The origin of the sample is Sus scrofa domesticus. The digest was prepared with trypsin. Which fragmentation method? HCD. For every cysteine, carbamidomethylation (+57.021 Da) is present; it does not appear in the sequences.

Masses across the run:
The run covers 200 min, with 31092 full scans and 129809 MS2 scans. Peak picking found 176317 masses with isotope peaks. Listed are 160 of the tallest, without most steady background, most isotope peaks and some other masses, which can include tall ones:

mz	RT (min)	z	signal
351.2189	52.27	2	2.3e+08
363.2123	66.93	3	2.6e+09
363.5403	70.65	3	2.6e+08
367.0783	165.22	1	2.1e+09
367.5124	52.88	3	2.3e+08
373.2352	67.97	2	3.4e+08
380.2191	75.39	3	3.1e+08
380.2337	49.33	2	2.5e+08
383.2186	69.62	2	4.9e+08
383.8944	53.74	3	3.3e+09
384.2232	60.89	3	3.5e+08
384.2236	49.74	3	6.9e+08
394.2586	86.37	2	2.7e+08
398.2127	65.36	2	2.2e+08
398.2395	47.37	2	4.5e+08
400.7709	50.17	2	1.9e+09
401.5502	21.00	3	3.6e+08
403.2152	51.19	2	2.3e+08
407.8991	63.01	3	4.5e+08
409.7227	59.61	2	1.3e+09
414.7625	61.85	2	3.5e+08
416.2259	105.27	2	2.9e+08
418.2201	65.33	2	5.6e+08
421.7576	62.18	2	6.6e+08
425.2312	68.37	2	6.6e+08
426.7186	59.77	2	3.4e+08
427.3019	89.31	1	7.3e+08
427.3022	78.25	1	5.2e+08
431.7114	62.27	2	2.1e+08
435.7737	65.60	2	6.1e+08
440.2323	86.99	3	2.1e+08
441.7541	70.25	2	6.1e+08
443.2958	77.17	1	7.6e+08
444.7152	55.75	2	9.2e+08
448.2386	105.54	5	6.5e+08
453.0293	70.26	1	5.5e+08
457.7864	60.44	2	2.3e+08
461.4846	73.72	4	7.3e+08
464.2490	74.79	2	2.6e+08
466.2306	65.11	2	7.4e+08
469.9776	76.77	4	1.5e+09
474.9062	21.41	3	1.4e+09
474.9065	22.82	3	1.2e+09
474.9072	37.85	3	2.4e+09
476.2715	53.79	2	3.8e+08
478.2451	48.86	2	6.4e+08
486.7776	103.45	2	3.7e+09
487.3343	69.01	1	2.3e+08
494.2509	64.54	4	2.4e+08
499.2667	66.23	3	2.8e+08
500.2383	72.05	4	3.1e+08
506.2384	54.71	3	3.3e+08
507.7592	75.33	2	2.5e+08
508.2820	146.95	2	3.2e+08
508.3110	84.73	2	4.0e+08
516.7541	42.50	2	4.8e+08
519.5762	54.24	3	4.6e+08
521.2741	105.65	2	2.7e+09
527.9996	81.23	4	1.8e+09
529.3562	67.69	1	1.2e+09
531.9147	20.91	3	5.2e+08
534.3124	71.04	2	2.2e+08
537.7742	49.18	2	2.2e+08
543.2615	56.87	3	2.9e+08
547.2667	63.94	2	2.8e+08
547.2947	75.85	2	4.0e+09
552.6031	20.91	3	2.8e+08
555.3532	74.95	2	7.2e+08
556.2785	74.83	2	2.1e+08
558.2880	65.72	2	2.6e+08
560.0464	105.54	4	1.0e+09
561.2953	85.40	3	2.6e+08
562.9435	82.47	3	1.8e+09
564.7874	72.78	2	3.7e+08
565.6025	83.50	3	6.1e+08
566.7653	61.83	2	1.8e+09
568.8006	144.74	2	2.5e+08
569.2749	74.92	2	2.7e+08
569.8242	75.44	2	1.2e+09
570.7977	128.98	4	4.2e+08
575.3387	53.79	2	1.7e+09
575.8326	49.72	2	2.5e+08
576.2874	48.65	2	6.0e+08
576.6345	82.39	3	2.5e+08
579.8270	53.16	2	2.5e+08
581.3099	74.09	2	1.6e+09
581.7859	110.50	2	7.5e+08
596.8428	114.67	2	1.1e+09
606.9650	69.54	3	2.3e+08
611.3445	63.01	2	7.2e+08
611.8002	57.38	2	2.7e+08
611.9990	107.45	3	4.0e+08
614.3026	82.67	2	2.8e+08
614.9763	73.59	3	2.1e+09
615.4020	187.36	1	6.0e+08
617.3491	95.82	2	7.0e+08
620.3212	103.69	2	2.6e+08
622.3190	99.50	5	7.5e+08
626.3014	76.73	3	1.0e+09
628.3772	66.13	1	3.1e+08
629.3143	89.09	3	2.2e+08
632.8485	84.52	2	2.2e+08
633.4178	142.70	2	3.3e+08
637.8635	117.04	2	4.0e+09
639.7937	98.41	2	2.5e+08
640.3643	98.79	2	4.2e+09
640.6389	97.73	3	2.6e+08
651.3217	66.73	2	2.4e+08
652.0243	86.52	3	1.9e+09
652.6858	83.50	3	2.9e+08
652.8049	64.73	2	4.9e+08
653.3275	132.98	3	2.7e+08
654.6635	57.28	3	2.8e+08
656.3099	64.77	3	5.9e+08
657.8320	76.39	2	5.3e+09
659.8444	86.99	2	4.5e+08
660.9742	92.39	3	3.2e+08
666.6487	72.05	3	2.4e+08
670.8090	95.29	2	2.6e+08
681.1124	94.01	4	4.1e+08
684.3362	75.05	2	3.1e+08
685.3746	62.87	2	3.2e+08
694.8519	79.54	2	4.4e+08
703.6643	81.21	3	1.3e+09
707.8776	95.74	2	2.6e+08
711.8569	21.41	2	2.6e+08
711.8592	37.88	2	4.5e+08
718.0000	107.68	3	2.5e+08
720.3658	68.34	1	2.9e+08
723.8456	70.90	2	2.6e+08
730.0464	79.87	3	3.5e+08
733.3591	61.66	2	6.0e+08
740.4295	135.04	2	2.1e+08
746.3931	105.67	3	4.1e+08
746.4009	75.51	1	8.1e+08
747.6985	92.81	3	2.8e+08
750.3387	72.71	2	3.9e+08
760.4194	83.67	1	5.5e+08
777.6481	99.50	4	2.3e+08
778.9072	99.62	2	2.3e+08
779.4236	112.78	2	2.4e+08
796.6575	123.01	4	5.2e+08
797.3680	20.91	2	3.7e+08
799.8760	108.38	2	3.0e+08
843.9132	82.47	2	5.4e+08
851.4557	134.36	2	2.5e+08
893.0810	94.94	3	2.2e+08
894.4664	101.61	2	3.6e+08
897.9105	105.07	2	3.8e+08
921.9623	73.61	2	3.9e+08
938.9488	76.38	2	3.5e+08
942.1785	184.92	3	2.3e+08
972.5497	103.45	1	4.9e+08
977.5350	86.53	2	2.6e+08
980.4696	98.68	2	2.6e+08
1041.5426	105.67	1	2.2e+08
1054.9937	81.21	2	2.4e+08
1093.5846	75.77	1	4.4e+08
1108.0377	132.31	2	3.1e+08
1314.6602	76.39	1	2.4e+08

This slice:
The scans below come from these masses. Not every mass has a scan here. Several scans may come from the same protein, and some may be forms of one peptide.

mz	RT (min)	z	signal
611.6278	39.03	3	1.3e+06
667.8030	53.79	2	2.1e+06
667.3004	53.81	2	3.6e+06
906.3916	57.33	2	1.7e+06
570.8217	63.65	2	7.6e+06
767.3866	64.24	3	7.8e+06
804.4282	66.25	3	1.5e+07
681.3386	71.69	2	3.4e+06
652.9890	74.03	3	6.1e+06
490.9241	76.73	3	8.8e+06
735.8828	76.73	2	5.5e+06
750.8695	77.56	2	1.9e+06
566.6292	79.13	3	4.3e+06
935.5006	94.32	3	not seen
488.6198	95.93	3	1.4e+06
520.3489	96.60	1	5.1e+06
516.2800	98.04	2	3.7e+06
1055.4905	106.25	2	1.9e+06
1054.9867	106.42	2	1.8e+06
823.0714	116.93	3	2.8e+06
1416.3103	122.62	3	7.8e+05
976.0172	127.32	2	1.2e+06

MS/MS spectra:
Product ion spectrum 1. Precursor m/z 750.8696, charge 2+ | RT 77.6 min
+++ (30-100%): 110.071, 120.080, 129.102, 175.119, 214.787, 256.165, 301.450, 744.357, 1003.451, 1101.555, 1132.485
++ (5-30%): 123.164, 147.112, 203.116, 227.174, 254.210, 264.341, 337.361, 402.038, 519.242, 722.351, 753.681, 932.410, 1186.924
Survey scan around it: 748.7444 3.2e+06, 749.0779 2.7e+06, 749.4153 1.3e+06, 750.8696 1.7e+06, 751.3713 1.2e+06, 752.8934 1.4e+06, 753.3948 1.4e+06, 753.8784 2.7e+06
Peptide call: AALIEAGMPQGAEDK
Probability: 0.99
Peak labels:
129.10: y1-H2O
147.11: y1
256.17: b3
519.24: y5
744.36: y7
932.41: y9
1003.45: y10
1132.49: y11

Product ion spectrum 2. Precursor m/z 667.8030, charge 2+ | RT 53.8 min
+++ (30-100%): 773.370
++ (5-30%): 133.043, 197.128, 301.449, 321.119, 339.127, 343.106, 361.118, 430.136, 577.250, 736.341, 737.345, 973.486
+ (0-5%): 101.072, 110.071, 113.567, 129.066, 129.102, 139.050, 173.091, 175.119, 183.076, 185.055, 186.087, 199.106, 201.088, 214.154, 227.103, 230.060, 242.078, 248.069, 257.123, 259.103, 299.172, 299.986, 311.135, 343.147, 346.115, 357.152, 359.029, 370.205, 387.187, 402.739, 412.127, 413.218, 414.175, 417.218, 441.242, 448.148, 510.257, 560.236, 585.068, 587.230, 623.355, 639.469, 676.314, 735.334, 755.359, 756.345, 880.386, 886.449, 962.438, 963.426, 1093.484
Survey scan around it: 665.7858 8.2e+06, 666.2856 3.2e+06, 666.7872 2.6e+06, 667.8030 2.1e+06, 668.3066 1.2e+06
Peptide call: EACSIPVCGQGR as its M+1 isotope
Probability: 0.99
Peak labels:
101.07: immonium Q
133.04: immonium C(cam)
173.09: a2
175.12: y1
183.08: b2-H2O
186.09: int. GQ
197.13: int. PV
201.09: b2
230.06: int. CS-H2O
248.07: int. CS
343.11: b3-H2O
346.12: int. CGQ
361.12: b3
387.19: y7²⁺
417.22: y4
430.14: b4-H2O
448.15: b4
577.25: y5
676.31: y6
756.35: y7-NH3
773.37: y7
886.45: y8
973.49: y9

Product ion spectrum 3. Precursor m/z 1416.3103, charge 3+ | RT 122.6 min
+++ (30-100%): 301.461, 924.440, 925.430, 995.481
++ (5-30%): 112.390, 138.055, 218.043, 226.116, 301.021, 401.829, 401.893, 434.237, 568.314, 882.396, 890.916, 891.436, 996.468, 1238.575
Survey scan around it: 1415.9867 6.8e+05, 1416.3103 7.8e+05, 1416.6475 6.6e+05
Peptide call: TGLPQAPSESSLSPPEN[Deamidated]EEDSLAQPETNTGWAPTYEATSR as its M+1 isotope
Probability: 0.35
Other contenders: TGLPQAPSESSLSPPENEEDSLAQ[Deamidated]PETNTGWAPTYEATSR as its M+1 isotope (0.10); TGLPQAPSESSLSPPENEEDSLAQPETNTGWAPTYEATSR as its M+2 isotope (0.10)
Either deamidation, or the instrument picked a heavier isotope.
Peak labels, assuming the first:
434.24: y4
568.31: b6
882.40: y16-NH3²⁺
890.92: y16²⁺
924.44: y8
995.48: y9
1238.58: y11

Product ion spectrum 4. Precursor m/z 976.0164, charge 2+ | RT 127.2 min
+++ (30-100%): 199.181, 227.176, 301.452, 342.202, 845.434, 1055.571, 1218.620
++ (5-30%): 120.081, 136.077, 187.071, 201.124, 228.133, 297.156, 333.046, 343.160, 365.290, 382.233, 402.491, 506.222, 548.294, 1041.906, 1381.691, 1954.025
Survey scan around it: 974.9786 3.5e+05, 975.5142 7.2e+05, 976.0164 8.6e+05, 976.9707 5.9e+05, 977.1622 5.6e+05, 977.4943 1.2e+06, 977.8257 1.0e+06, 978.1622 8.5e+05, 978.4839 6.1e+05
Peptide call: IIDINYYPIPEASLSNK as its M+1 isotope
Probability: 0.90
Peak labels:
136.08: immonium Y
199.18: a2
201.12: int. SL
227.18: b2
228.13: int. IN
342.20: b3
343.16: int. DIN
506.22: int. DINY
548.29: y5
845.43: y8
1055.57: y10
1218.62: y11
1381.69: y12

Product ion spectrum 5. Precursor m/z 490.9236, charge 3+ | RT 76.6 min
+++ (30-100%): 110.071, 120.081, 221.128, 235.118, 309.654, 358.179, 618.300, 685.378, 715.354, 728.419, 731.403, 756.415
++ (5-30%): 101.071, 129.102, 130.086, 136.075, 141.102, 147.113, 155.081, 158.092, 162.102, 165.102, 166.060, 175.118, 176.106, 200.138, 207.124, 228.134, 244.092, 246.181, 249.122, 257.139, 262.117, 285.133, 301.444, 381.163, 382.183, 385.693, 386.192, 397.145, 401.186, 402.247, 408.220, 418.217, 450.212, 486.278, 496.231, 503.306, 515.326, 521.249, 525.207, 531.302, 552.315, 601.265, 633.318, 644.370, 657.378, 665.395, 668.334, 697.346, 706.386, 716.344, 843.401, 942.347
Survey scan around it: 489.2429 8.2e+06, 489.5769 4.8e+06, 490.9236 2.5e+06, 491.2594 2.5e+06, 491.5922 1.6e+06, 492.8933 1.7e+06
Peptide call: RFNIPGAPPASMGR
Probability: 0.99
Peak labels:
120.08: immonium F
155.08: int. PG
158.09: y1-NH3
175.12: y1
200.14: int. NI-CO
228.13: int. NI
262.12: int. FN
309.65: y6²⁺
358.18: y7²⁺
401.19: b3-NH3
418.22: b3
450.21: y4
503.31: a4
521.25: y5
531.30: b4
618.30: y6
657.38: a6
685.38: b6
697.35: y7-H2O
715.35: y7
728.42: a7
756.42: b7
843.40: y9

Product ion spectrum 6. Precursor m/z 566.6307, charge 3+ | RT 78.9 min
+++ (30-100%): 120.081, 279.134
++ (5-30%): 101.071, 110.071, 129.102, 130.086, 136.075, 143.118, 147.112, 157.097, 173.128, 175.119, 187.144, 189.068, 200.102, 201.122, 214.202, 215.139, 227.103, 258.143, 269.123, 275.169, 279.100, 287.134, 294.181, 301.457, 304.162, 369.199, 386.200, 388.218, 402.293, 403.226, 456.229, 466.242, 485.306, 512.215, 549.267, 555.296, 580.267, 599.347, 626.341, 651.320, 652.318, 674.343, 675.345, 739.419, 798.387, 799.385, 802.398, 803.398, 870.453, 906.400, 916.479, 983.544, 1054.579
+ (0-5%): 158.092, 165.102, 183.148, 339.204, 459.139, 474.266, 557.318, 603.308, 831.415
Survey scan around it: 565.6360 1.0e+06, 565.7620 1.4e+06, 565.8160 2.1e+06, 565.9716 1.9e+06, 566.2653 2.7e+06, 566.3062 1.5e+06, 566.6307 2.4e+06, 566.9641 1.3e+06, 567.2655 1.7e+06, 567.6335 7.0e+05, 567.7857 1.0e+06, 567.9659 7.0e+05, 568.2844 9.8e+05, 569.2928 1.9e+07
Peptide call: ASQAGQTALMLAVSHGR
Probability: 0.99
Peak labels:
101.07: immonium Q
110.07: immonium H
158.09: y1-NH3
175.12: y1
258.14: int. AVS
269.12: b3-H2O
287.13: b3
369.20: y3
456.23: y4
555.30: y5
626.34: y6
739.42: y7
870.45: y8
983.54: y9
1054.58: y10
Probably co-isolated: TLLQAEALDR (2+, m/z 565.32): b2 215.14, y3 403.23, y4 474.27, y5 603.31, y6 674.34, y7 802.40

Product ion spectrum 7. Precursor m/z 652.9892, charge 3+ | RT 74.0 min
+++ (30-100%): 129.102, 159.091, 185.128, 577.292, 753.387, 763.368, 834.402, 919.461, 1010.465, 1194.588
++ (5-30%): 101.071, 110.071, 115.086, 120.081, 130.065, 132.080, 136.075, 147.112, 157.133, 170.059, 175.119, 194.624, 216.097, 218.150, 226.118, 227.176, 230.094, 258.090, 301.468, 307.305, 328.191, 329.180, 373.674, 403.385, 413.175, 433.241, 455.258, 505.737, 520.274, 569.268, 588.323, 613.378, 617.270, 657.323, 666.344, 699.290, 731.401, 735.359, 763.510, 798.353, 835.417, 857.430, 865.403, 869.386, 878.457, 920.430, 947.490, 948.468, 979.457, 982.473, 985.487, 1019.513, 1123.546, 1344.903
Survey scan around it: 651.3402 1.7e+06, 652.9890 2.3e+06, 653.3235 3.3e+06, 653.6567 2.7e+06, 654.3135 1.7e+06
Peptide call: LAVTSHGSPCLAWGSSQAK
Probability: 0.99
Peak labels:
101.07: immonium Q
110.07: immonium H
129.10: y1-H2O
147.11: y1
157.13: a2
159.09: immonium W
185.13: b2
216.10: int. SQ
218.15: y2
230.09: int. PC-CO
258.09: int. PC
329.18: y3-NH3
373.67: y7-NH3²⁺
433.24: y4
505.74: b10²⁺
520.27: y5
577.29: y6
666.34: b7
753.39: b8
763.37: y7
834.40: y8
947.49: y9
982.47: a10
1010.47: b10
1123.55: b11
1194.59: b12

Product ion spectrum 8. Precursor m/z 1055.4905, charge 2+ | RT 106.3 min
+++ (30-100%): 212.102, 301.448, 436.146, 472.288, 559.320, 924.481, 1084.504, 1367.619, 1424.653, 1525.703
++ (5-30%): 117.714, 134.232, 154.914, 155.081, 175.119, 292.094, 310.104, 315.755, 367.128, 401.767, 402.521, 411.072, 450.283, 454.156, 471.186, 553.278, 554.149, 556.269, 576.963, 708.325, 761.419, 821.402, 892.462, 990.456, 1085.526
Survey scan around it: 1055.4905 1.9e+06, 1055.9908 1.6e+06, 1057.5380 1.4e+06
Peptide call: NPDGSITGPWCYTTSPTVR as its M+1 isotope
Probability: 0.99
Peak labels:
155.08: int. GP
175.12: y1
212.10: b2
310.10: b3-NH3
367.13: b4-NH3
454.16: b5-NH3
471.19: b5
472.29: y4
559.32: y5
761.42: y7
924.48: y8
1084.50: y9
1367.62: y11
1424.65: y12
1525.70: y13

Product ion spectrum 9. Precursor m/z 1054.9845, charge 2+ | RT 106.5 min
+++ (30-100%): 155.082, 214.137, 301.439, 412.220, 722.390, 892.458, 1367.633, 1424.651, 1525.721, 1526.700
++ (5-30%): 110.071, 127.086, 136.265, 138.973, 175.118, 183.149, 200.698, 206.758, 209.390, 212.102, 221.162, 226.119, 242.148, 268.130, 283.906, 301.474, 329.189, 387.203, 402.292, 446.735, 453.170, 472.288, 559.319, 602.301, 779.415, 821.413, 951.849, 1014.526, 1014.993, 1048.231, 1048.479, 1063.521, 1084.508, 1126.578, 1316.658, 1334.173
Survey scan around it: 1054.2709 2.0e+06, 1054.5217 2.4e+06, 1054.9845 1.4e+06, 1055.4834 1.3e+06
Peptide call: NPDGSITGPWCYTTSPTVR
Probability: 0.90
Peak labels:
175.12: y1
212.10: b2
453.17: b5-H2O
472.29: y4
559.32: y5
1084.51: y9
1367.63: y11
1424.65: y12
1525.72: y13

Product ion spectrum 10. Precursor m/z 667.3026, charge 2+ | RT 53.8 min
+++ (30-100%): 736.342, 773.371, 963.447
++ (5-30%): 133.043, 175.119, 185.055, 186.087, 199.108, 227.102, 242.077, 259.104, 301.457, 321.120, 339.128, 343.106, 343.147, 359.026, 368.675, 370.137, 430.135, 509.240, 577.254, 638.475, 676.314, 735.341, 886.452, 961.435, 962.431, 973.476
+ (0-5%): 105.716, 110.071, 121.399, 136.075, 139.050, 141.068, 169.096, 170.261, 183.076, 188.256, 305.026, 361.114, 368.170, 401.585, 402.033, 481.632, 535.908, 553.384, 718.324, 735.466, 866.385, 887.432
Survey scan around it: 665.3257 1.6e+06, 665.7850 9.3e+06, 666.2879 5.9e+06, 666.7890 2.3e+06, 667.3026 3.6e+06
Peptide call: EACSIPVCGQGR
Probability: 0.99
Peak labels:
133.04: immonium C(cam)
175.12: y1
183.08: b2-H2O
343.11: b3-H2O
361.11: b3
430.14: b4-H2O
577.25: y5
676.31: y6
773.37: y7
886.45: y8
973.48: y9

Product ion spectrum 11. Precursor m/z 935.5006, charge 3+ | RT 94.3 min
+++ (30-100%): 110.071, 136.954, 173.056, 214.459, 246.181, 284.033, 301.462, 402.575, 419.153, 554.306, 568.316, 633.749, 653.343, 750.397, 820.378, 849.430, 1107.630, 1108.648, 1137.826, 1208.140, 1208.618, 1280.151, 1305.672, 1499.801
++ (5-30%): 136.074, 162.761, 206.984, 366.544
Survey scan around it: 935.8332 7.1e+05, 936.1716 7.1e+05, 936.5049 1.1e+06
Peptide call: RKPADLQNLAPGTHPPFITFNNEVK
Probability: 0.60
Peak labels:
110.07: immonium H
246.18: y2
554.31: b10²⁺
568.32: b5
653.34: y11²⁺
750.40: b14²⁺
849.43: y15²⁺
1107.63: b10
1208.62: y10
1280.15: b23²⁺
1305.67: y11
1499.80: b14

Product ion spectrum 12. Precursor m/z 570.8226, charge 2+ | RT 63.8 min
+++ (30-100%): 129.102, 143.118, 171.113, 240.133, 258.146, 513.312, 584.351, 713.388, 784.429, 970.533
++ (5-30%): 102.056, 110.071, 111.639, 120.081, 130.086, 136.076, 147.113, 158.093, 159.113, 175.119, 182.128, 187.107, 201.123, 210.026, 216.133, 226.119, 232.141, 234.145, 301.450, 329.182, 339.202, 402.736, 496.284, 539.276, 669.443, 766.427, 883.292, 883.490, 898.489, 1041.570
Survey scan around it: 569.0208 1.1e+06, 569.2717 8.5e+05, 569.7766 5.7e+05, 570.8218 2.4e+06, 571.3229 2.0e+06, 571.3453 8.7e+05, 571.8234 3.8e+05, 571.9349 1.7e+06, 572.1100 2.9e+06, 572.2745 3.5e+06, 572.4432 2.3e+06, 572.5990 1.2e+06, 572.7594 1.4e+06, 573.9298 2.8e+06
Peptide call: VASVAEAPQLR
Probability: 0.99
Peak labels:
102.06: immonium E
143.12: a2
158.09: y1-NH3
159.11: int. SV-CO
171.11: b2
175.12: y1
187.11: int. SV
226.12: int. PQ
240.13: b3-H2O
258.15: b3
329.18: int. ASVA
339.20: b4-H2O
496.28: y4-NH3
513.31: y4
539.28: b6-H2O
584.35: y5
713.39: y6
766.43: y7-H2O
784.43: y7
883.49: y8
970.53: y9
1041.57: y10

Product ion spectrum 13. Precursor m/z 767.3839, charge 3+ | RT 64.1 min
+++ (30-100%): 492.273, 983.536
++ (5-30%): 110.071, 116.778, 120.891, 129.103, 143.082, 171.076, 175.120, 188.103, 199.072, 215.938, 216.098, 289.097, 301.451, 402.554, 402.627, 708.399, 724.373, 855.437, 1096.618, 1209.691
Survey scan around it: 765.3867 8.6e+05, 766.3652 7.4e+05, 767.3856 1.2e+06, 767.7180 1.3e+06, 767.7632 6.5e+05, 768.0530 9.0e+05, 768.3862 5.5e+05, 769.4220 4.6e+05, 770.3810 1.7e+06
Peptide call: NTSDANSCQIIIPQNQVNRK
Probability: 0.60
Peak labels:
129.10: y1-H2O
188.10: a2
199.07: b2-NH3
216.10: b2
289.10: int. CQ
492.27: y8²⁺
983.54: y8
1096.62: y9
1209.69: y10

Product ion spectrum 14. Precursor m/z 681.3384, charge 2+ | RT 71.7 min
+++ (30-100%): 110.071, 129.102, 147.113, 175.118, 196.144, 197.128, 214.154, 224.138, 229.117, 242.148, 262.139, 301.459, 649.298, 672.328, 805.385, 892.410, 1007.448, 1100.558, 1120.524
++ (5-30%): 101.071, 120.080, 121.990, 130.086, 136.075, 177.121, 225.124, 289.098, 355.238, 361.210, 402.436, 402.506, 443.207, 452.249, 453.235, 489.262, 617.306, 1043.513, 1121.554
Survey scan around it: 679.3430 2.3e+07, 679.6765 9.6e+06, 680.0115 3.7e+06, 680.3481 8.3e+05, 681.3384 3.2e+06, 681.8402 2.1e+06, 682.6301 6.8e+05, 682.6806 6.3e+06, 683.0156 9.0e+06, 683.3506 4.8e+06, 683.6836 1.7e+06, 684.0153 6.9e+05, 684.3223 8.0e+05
Peptide call: QLLDSGVCQVDK
Probability: 0.99
Peak labels:
101.07: a1
129.10: y1-H2O
130.09: y1-NH3
147.11: y1
214.15: a2
224.14: b2-H2O
225.12: b2-NH3
229.12: int. LD
242.15: b2
262.14: y2
289.10: int. CQ
355.24: b3
361.21: y3
452.25: b4-H2O
453.24: b4-NH3
489.26: y4
617.31: y11²⁺
649.30: y5
672.33: prec-H2O²⁺
805.39: y7
892.41: y8
1007.45: y9
1100.56: b10
1120.52: y10

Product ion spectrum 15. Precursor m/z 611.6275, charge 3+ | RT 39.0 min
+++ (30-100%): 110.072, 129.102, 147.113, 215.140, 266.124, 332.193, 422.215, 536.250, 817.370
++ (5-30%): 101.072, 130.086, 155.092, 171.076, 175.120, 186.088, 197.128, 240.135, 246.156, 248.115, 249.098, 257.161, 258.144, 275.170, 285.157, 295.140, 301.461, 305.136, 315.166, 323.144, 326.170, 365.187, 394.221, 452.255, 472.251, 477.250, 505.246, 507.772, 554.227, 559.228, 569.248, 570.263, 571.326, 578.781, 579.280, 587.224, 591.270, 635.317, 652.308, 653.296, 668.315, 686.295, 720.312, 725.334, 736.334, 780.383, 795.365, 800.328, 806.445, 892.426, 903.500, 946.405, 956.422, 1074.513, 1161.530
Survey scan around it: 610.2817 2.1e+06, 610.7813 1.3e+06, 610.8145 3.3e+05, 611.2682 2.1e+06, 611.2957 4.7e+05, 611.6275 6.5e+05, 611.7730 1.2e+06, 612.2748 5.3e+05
Peptide call: ELTGQAASKEPESEEAR as its M+1 isotope
Probability: 0.99
Peak labels:
101.07: immonium Q
175.12: y1
215.14: a2
246.16: y2
326.17: b3-H2O
591.27: y5
652.31: y12²⁺
720.31: y6
736.33: y14-NH3²⁺
795.37: y15²⁺
800.33: y7-NH3
817.37: y7
946.41: y8
1074.51: y9
1161.53: y10

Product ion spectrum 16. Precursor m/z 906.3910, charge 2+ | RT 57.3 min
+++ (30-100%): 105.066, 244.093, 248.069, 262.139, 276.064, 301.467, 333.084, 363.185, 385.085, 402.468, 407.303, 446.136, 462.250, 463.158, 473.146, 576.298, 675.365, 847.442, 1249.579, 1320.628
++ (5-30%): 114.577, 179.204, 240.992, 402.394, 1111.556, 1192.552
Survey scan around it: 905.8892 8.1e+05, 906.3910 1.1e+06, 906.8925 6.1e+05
Peptide call: SCDGAAGTEDTAVNVTDK as its M+1 isotope
Probability: 0.99
Peak labels:
244.09: int. DGA
248.07: b2
262.14: y2
276.06: int. CD
333.08: int. CDG
363.19: y3
462.25: y4
473.15: b5-H2O
576.30: y5
675.37: y6
847.44: y8
1192.55: y11
1249.58: y12
1320.63: y13

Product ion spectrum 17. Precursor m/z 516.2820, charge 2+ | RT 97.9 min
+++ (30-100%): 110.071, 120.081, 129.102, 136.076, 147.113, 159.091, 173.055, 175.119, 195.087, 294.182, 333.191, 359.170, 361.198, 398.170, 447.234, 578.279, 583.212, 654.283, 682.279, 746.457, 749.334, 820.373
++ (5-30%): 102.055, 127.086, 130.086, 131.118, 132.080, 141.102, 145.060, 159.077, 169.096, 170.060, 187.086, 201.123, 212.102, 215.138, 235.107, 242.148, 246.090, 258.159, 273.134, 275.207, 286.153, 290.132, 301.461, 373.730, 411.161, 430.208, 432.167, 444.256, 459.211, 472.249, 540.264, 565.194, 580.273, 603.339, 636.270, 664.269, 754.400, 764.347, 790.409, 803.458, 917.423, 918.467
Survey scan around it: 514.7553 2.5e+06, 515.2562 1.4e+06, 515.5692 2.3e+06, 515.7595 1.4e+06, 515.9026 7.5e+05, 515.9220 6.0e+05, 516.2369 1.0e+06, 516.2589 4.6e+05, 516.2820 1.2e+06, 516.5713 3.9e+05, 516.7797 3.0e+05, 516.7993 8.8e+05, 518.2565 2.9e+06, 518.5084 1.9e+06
Peptide call: LQSFYVFK
Probability: 0.55
Peak labels:
120.08: immonium F
129.10: y1-H2O
130.09: y1-NH3
136.08: immonium Y
147.11: y1
242.15: b2
294.18: y2
790.41: y6
918.47: y7
Probably co-isolated: HGTDDGVVWMNWK (3+, m/z 515.57): b2 195.09, y2 333.19, b4 411.16, y3 447.23, b6 583.21, b7 682.28, y5 764.35

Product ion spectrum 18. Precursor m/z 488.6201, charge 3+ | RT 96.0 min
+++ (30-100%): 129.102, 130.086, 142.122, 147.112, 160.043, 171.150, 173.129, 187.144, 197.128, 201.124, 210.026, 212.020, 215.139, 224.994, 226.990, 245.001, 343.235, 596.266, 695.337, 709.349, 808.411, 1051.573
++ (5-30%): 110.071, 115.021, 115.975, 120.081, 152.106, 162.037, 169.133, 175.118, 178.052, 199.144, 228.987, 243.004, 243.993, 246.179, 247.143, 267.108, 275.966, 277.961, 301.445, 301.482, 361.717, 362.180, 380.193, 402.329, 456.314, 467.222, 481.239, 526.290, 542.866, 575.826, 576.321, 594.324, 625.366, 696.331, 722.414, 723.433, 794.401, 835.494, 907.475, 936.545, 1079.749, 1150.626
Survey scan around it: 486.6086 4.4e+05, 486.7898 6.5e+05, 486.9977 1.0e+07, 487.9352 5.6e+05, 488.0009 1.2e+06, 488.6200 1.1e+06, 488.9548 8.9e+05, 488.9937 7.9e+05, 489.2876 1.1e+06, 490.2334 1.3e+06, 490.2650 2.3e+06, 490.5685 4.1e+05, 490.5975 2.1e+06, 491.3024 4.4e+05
Peptide call: ITVVDTLHEIPVK
Probability: 0.99
Peak labels:
110.07: immonium H
129.10: y1-H2O
130.09: y1-NH3
147.11: y1
187.14: a2
197.13: b2-H2O
215.14: b2
246.18: y2
343.24: y3
361.72: y6²⁺
362.18: int. LHE-H2O
380.19: int. LHE
456.31: y4
467.22: int. DTLH
481.24: int. TLHE
526.29: y9²⁺
575.83: y10²⁺
625.37: y11²⁺
722.41: y6
835.49: y7
936.55: y8
1051.57: y9
1150.63: y10

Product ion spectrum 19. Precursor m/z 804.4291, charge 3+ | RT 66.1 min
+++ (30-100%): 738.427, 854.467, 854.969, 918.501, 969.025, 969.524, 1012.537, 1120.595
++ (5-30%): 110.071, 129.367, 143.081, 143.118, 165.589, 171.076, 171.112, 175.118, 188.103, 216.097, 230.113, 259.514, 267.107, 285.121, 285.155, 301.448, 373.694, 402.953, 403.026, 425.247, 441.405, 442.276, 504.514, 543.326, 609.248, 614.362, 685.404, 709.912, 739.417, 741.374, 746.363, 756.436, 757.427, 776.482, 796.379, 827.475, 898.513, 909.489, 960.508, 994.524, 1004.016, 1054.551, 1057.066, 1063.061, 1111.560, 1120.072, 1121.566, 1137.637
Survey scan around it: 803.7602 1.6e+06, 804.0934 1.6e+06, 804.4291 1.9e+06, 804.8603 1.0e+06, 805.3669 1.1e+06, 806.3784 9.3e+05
Peptide call: LGNVNAKASQAGQTALM[Oxidation]LAVSHGR as its M+1 isotope
Probability: 0.50
Peak labels:
110.07: immonium H
143.12: a2
171.11: b2
175.12: y1
285.16: b3
739.42: y7
1012.54: b21-H2O²⁺
1054.55: b11

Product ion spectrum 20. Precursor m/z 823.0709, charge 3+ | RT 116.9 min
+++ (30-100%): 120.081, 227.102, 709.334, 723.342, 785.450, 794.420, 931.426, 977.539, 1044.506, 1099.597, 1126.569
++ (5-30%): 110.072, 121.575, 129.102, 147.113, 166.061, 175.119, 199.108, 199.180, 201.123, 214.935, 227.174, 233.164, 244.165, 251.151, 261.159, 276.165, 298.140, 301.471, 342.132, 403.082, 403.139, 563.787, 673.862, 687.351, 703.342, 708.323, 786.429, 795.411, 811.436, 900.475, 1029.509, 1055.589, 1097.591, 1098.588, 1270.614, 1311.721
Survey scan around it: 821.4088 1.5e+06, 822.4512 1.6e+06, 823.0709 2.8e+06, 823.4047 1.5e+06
Peptide call: GRSELCLDLPEAPEDPVALETR
Probability: 0.90
Peak labels:
175.12: y1
276.17: y2
298.14: int. PEA
563.79: y10²⁺
703.34: y13-H2O²⁺
785.45: y7
900.48: y8
931.43: b8
1029.51: y9
1044.51: b9
1126.57: y10
1270.61: b11

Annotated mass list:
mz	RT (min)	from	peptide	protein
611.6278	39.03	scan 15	ELTGQAASKEPESEEAR as its M+1 isotope	KANK2
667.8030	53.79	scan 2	EACSIPVCGQGR as its M+1 isotope	F2
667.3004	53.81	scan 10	EACSIPVCGQGR	F2
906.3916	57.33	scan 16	SCDGAAGTEDTAVNVTDK as its M+1 isotope	KANK2
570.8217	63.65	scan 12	VASVAEAPQLR	KANK2
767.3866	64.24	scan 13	NTSDANSCQIIIPQNQVNRK (uncertain)	GDI2, if the peptide is right
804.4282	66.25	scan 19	LGNVNAKASQAGQTALM[Oxidation]LAVSHGR as its M+1 isotope (uncertain)	KANK2, if the peptide is right
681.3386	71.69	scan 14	QLLDSGVCQVDK	KANK2
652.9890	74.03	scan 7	LAVTSHGSPCLAWGSSQAK	F2
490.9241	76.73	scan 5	RFNIPGAPPASMGR	GDI2
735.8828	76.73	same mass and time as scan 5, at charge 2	RFNIPGAPPASMGR	GDI2
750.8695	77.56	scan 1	AALIEAGMPQGAEDK	UBE2O
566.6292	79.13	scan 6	ASQAGQTALMLAVSHGR	KANK2
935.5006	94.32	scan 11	RKPADLQNLAPGTHPPFITFNNEVK (uncertain)	CLIC4, if the peptide is right
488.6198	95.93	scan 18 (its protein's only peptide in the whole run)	ITVVDTLHEIPVK	IGFBP7 (rests on one peptide)
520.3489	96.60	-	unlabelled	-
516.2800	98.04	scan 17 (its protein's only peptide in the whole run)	LQSFYVFK (uncertain)	HEXB, if the peptide is right (rests on one peptide)
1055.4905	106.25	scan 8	NPDGSITGPWCYTTSPTVR as its M+1 isotope	F2
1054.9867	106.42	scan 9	NPDGSITGPWCYTTSPTVR	F2
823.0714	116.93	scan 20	GRSELCLDLPEAPEDPVALETR	KANK2
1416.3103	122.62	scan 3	TGLPQAPSESSLSPPEN[Deamidated]EEDSLAQPETNTGWAPTYEATSR as its M+1 isotope (only a guess)	KANK2, if the peptide is right
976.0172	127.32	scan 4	IIDINYYPIPEASLSNK as its M+1 isotope	Ribonucleoside-diphosphate reductase (A0A8D1T891)

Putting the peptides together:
- Scans 2, 7, 8, 9 and 10: 3 peptides of Prothrombin (F2, Q19AZ8). These scans cover residues 160-178, 180-191 and 226-244 of its 623 residues.
- Scans 6, 12, 14, 15, 16 and 20: 6 peptides of KN motif and ankyrin repeat domain-containing protein 2 (KANK2, A0A4X1VJ09). These scans cover residues 244-265, 411-428, 497-513, 585-595, 732-743 and 782-798 of its 948 residues. Scans 3 and 19 may belong here too.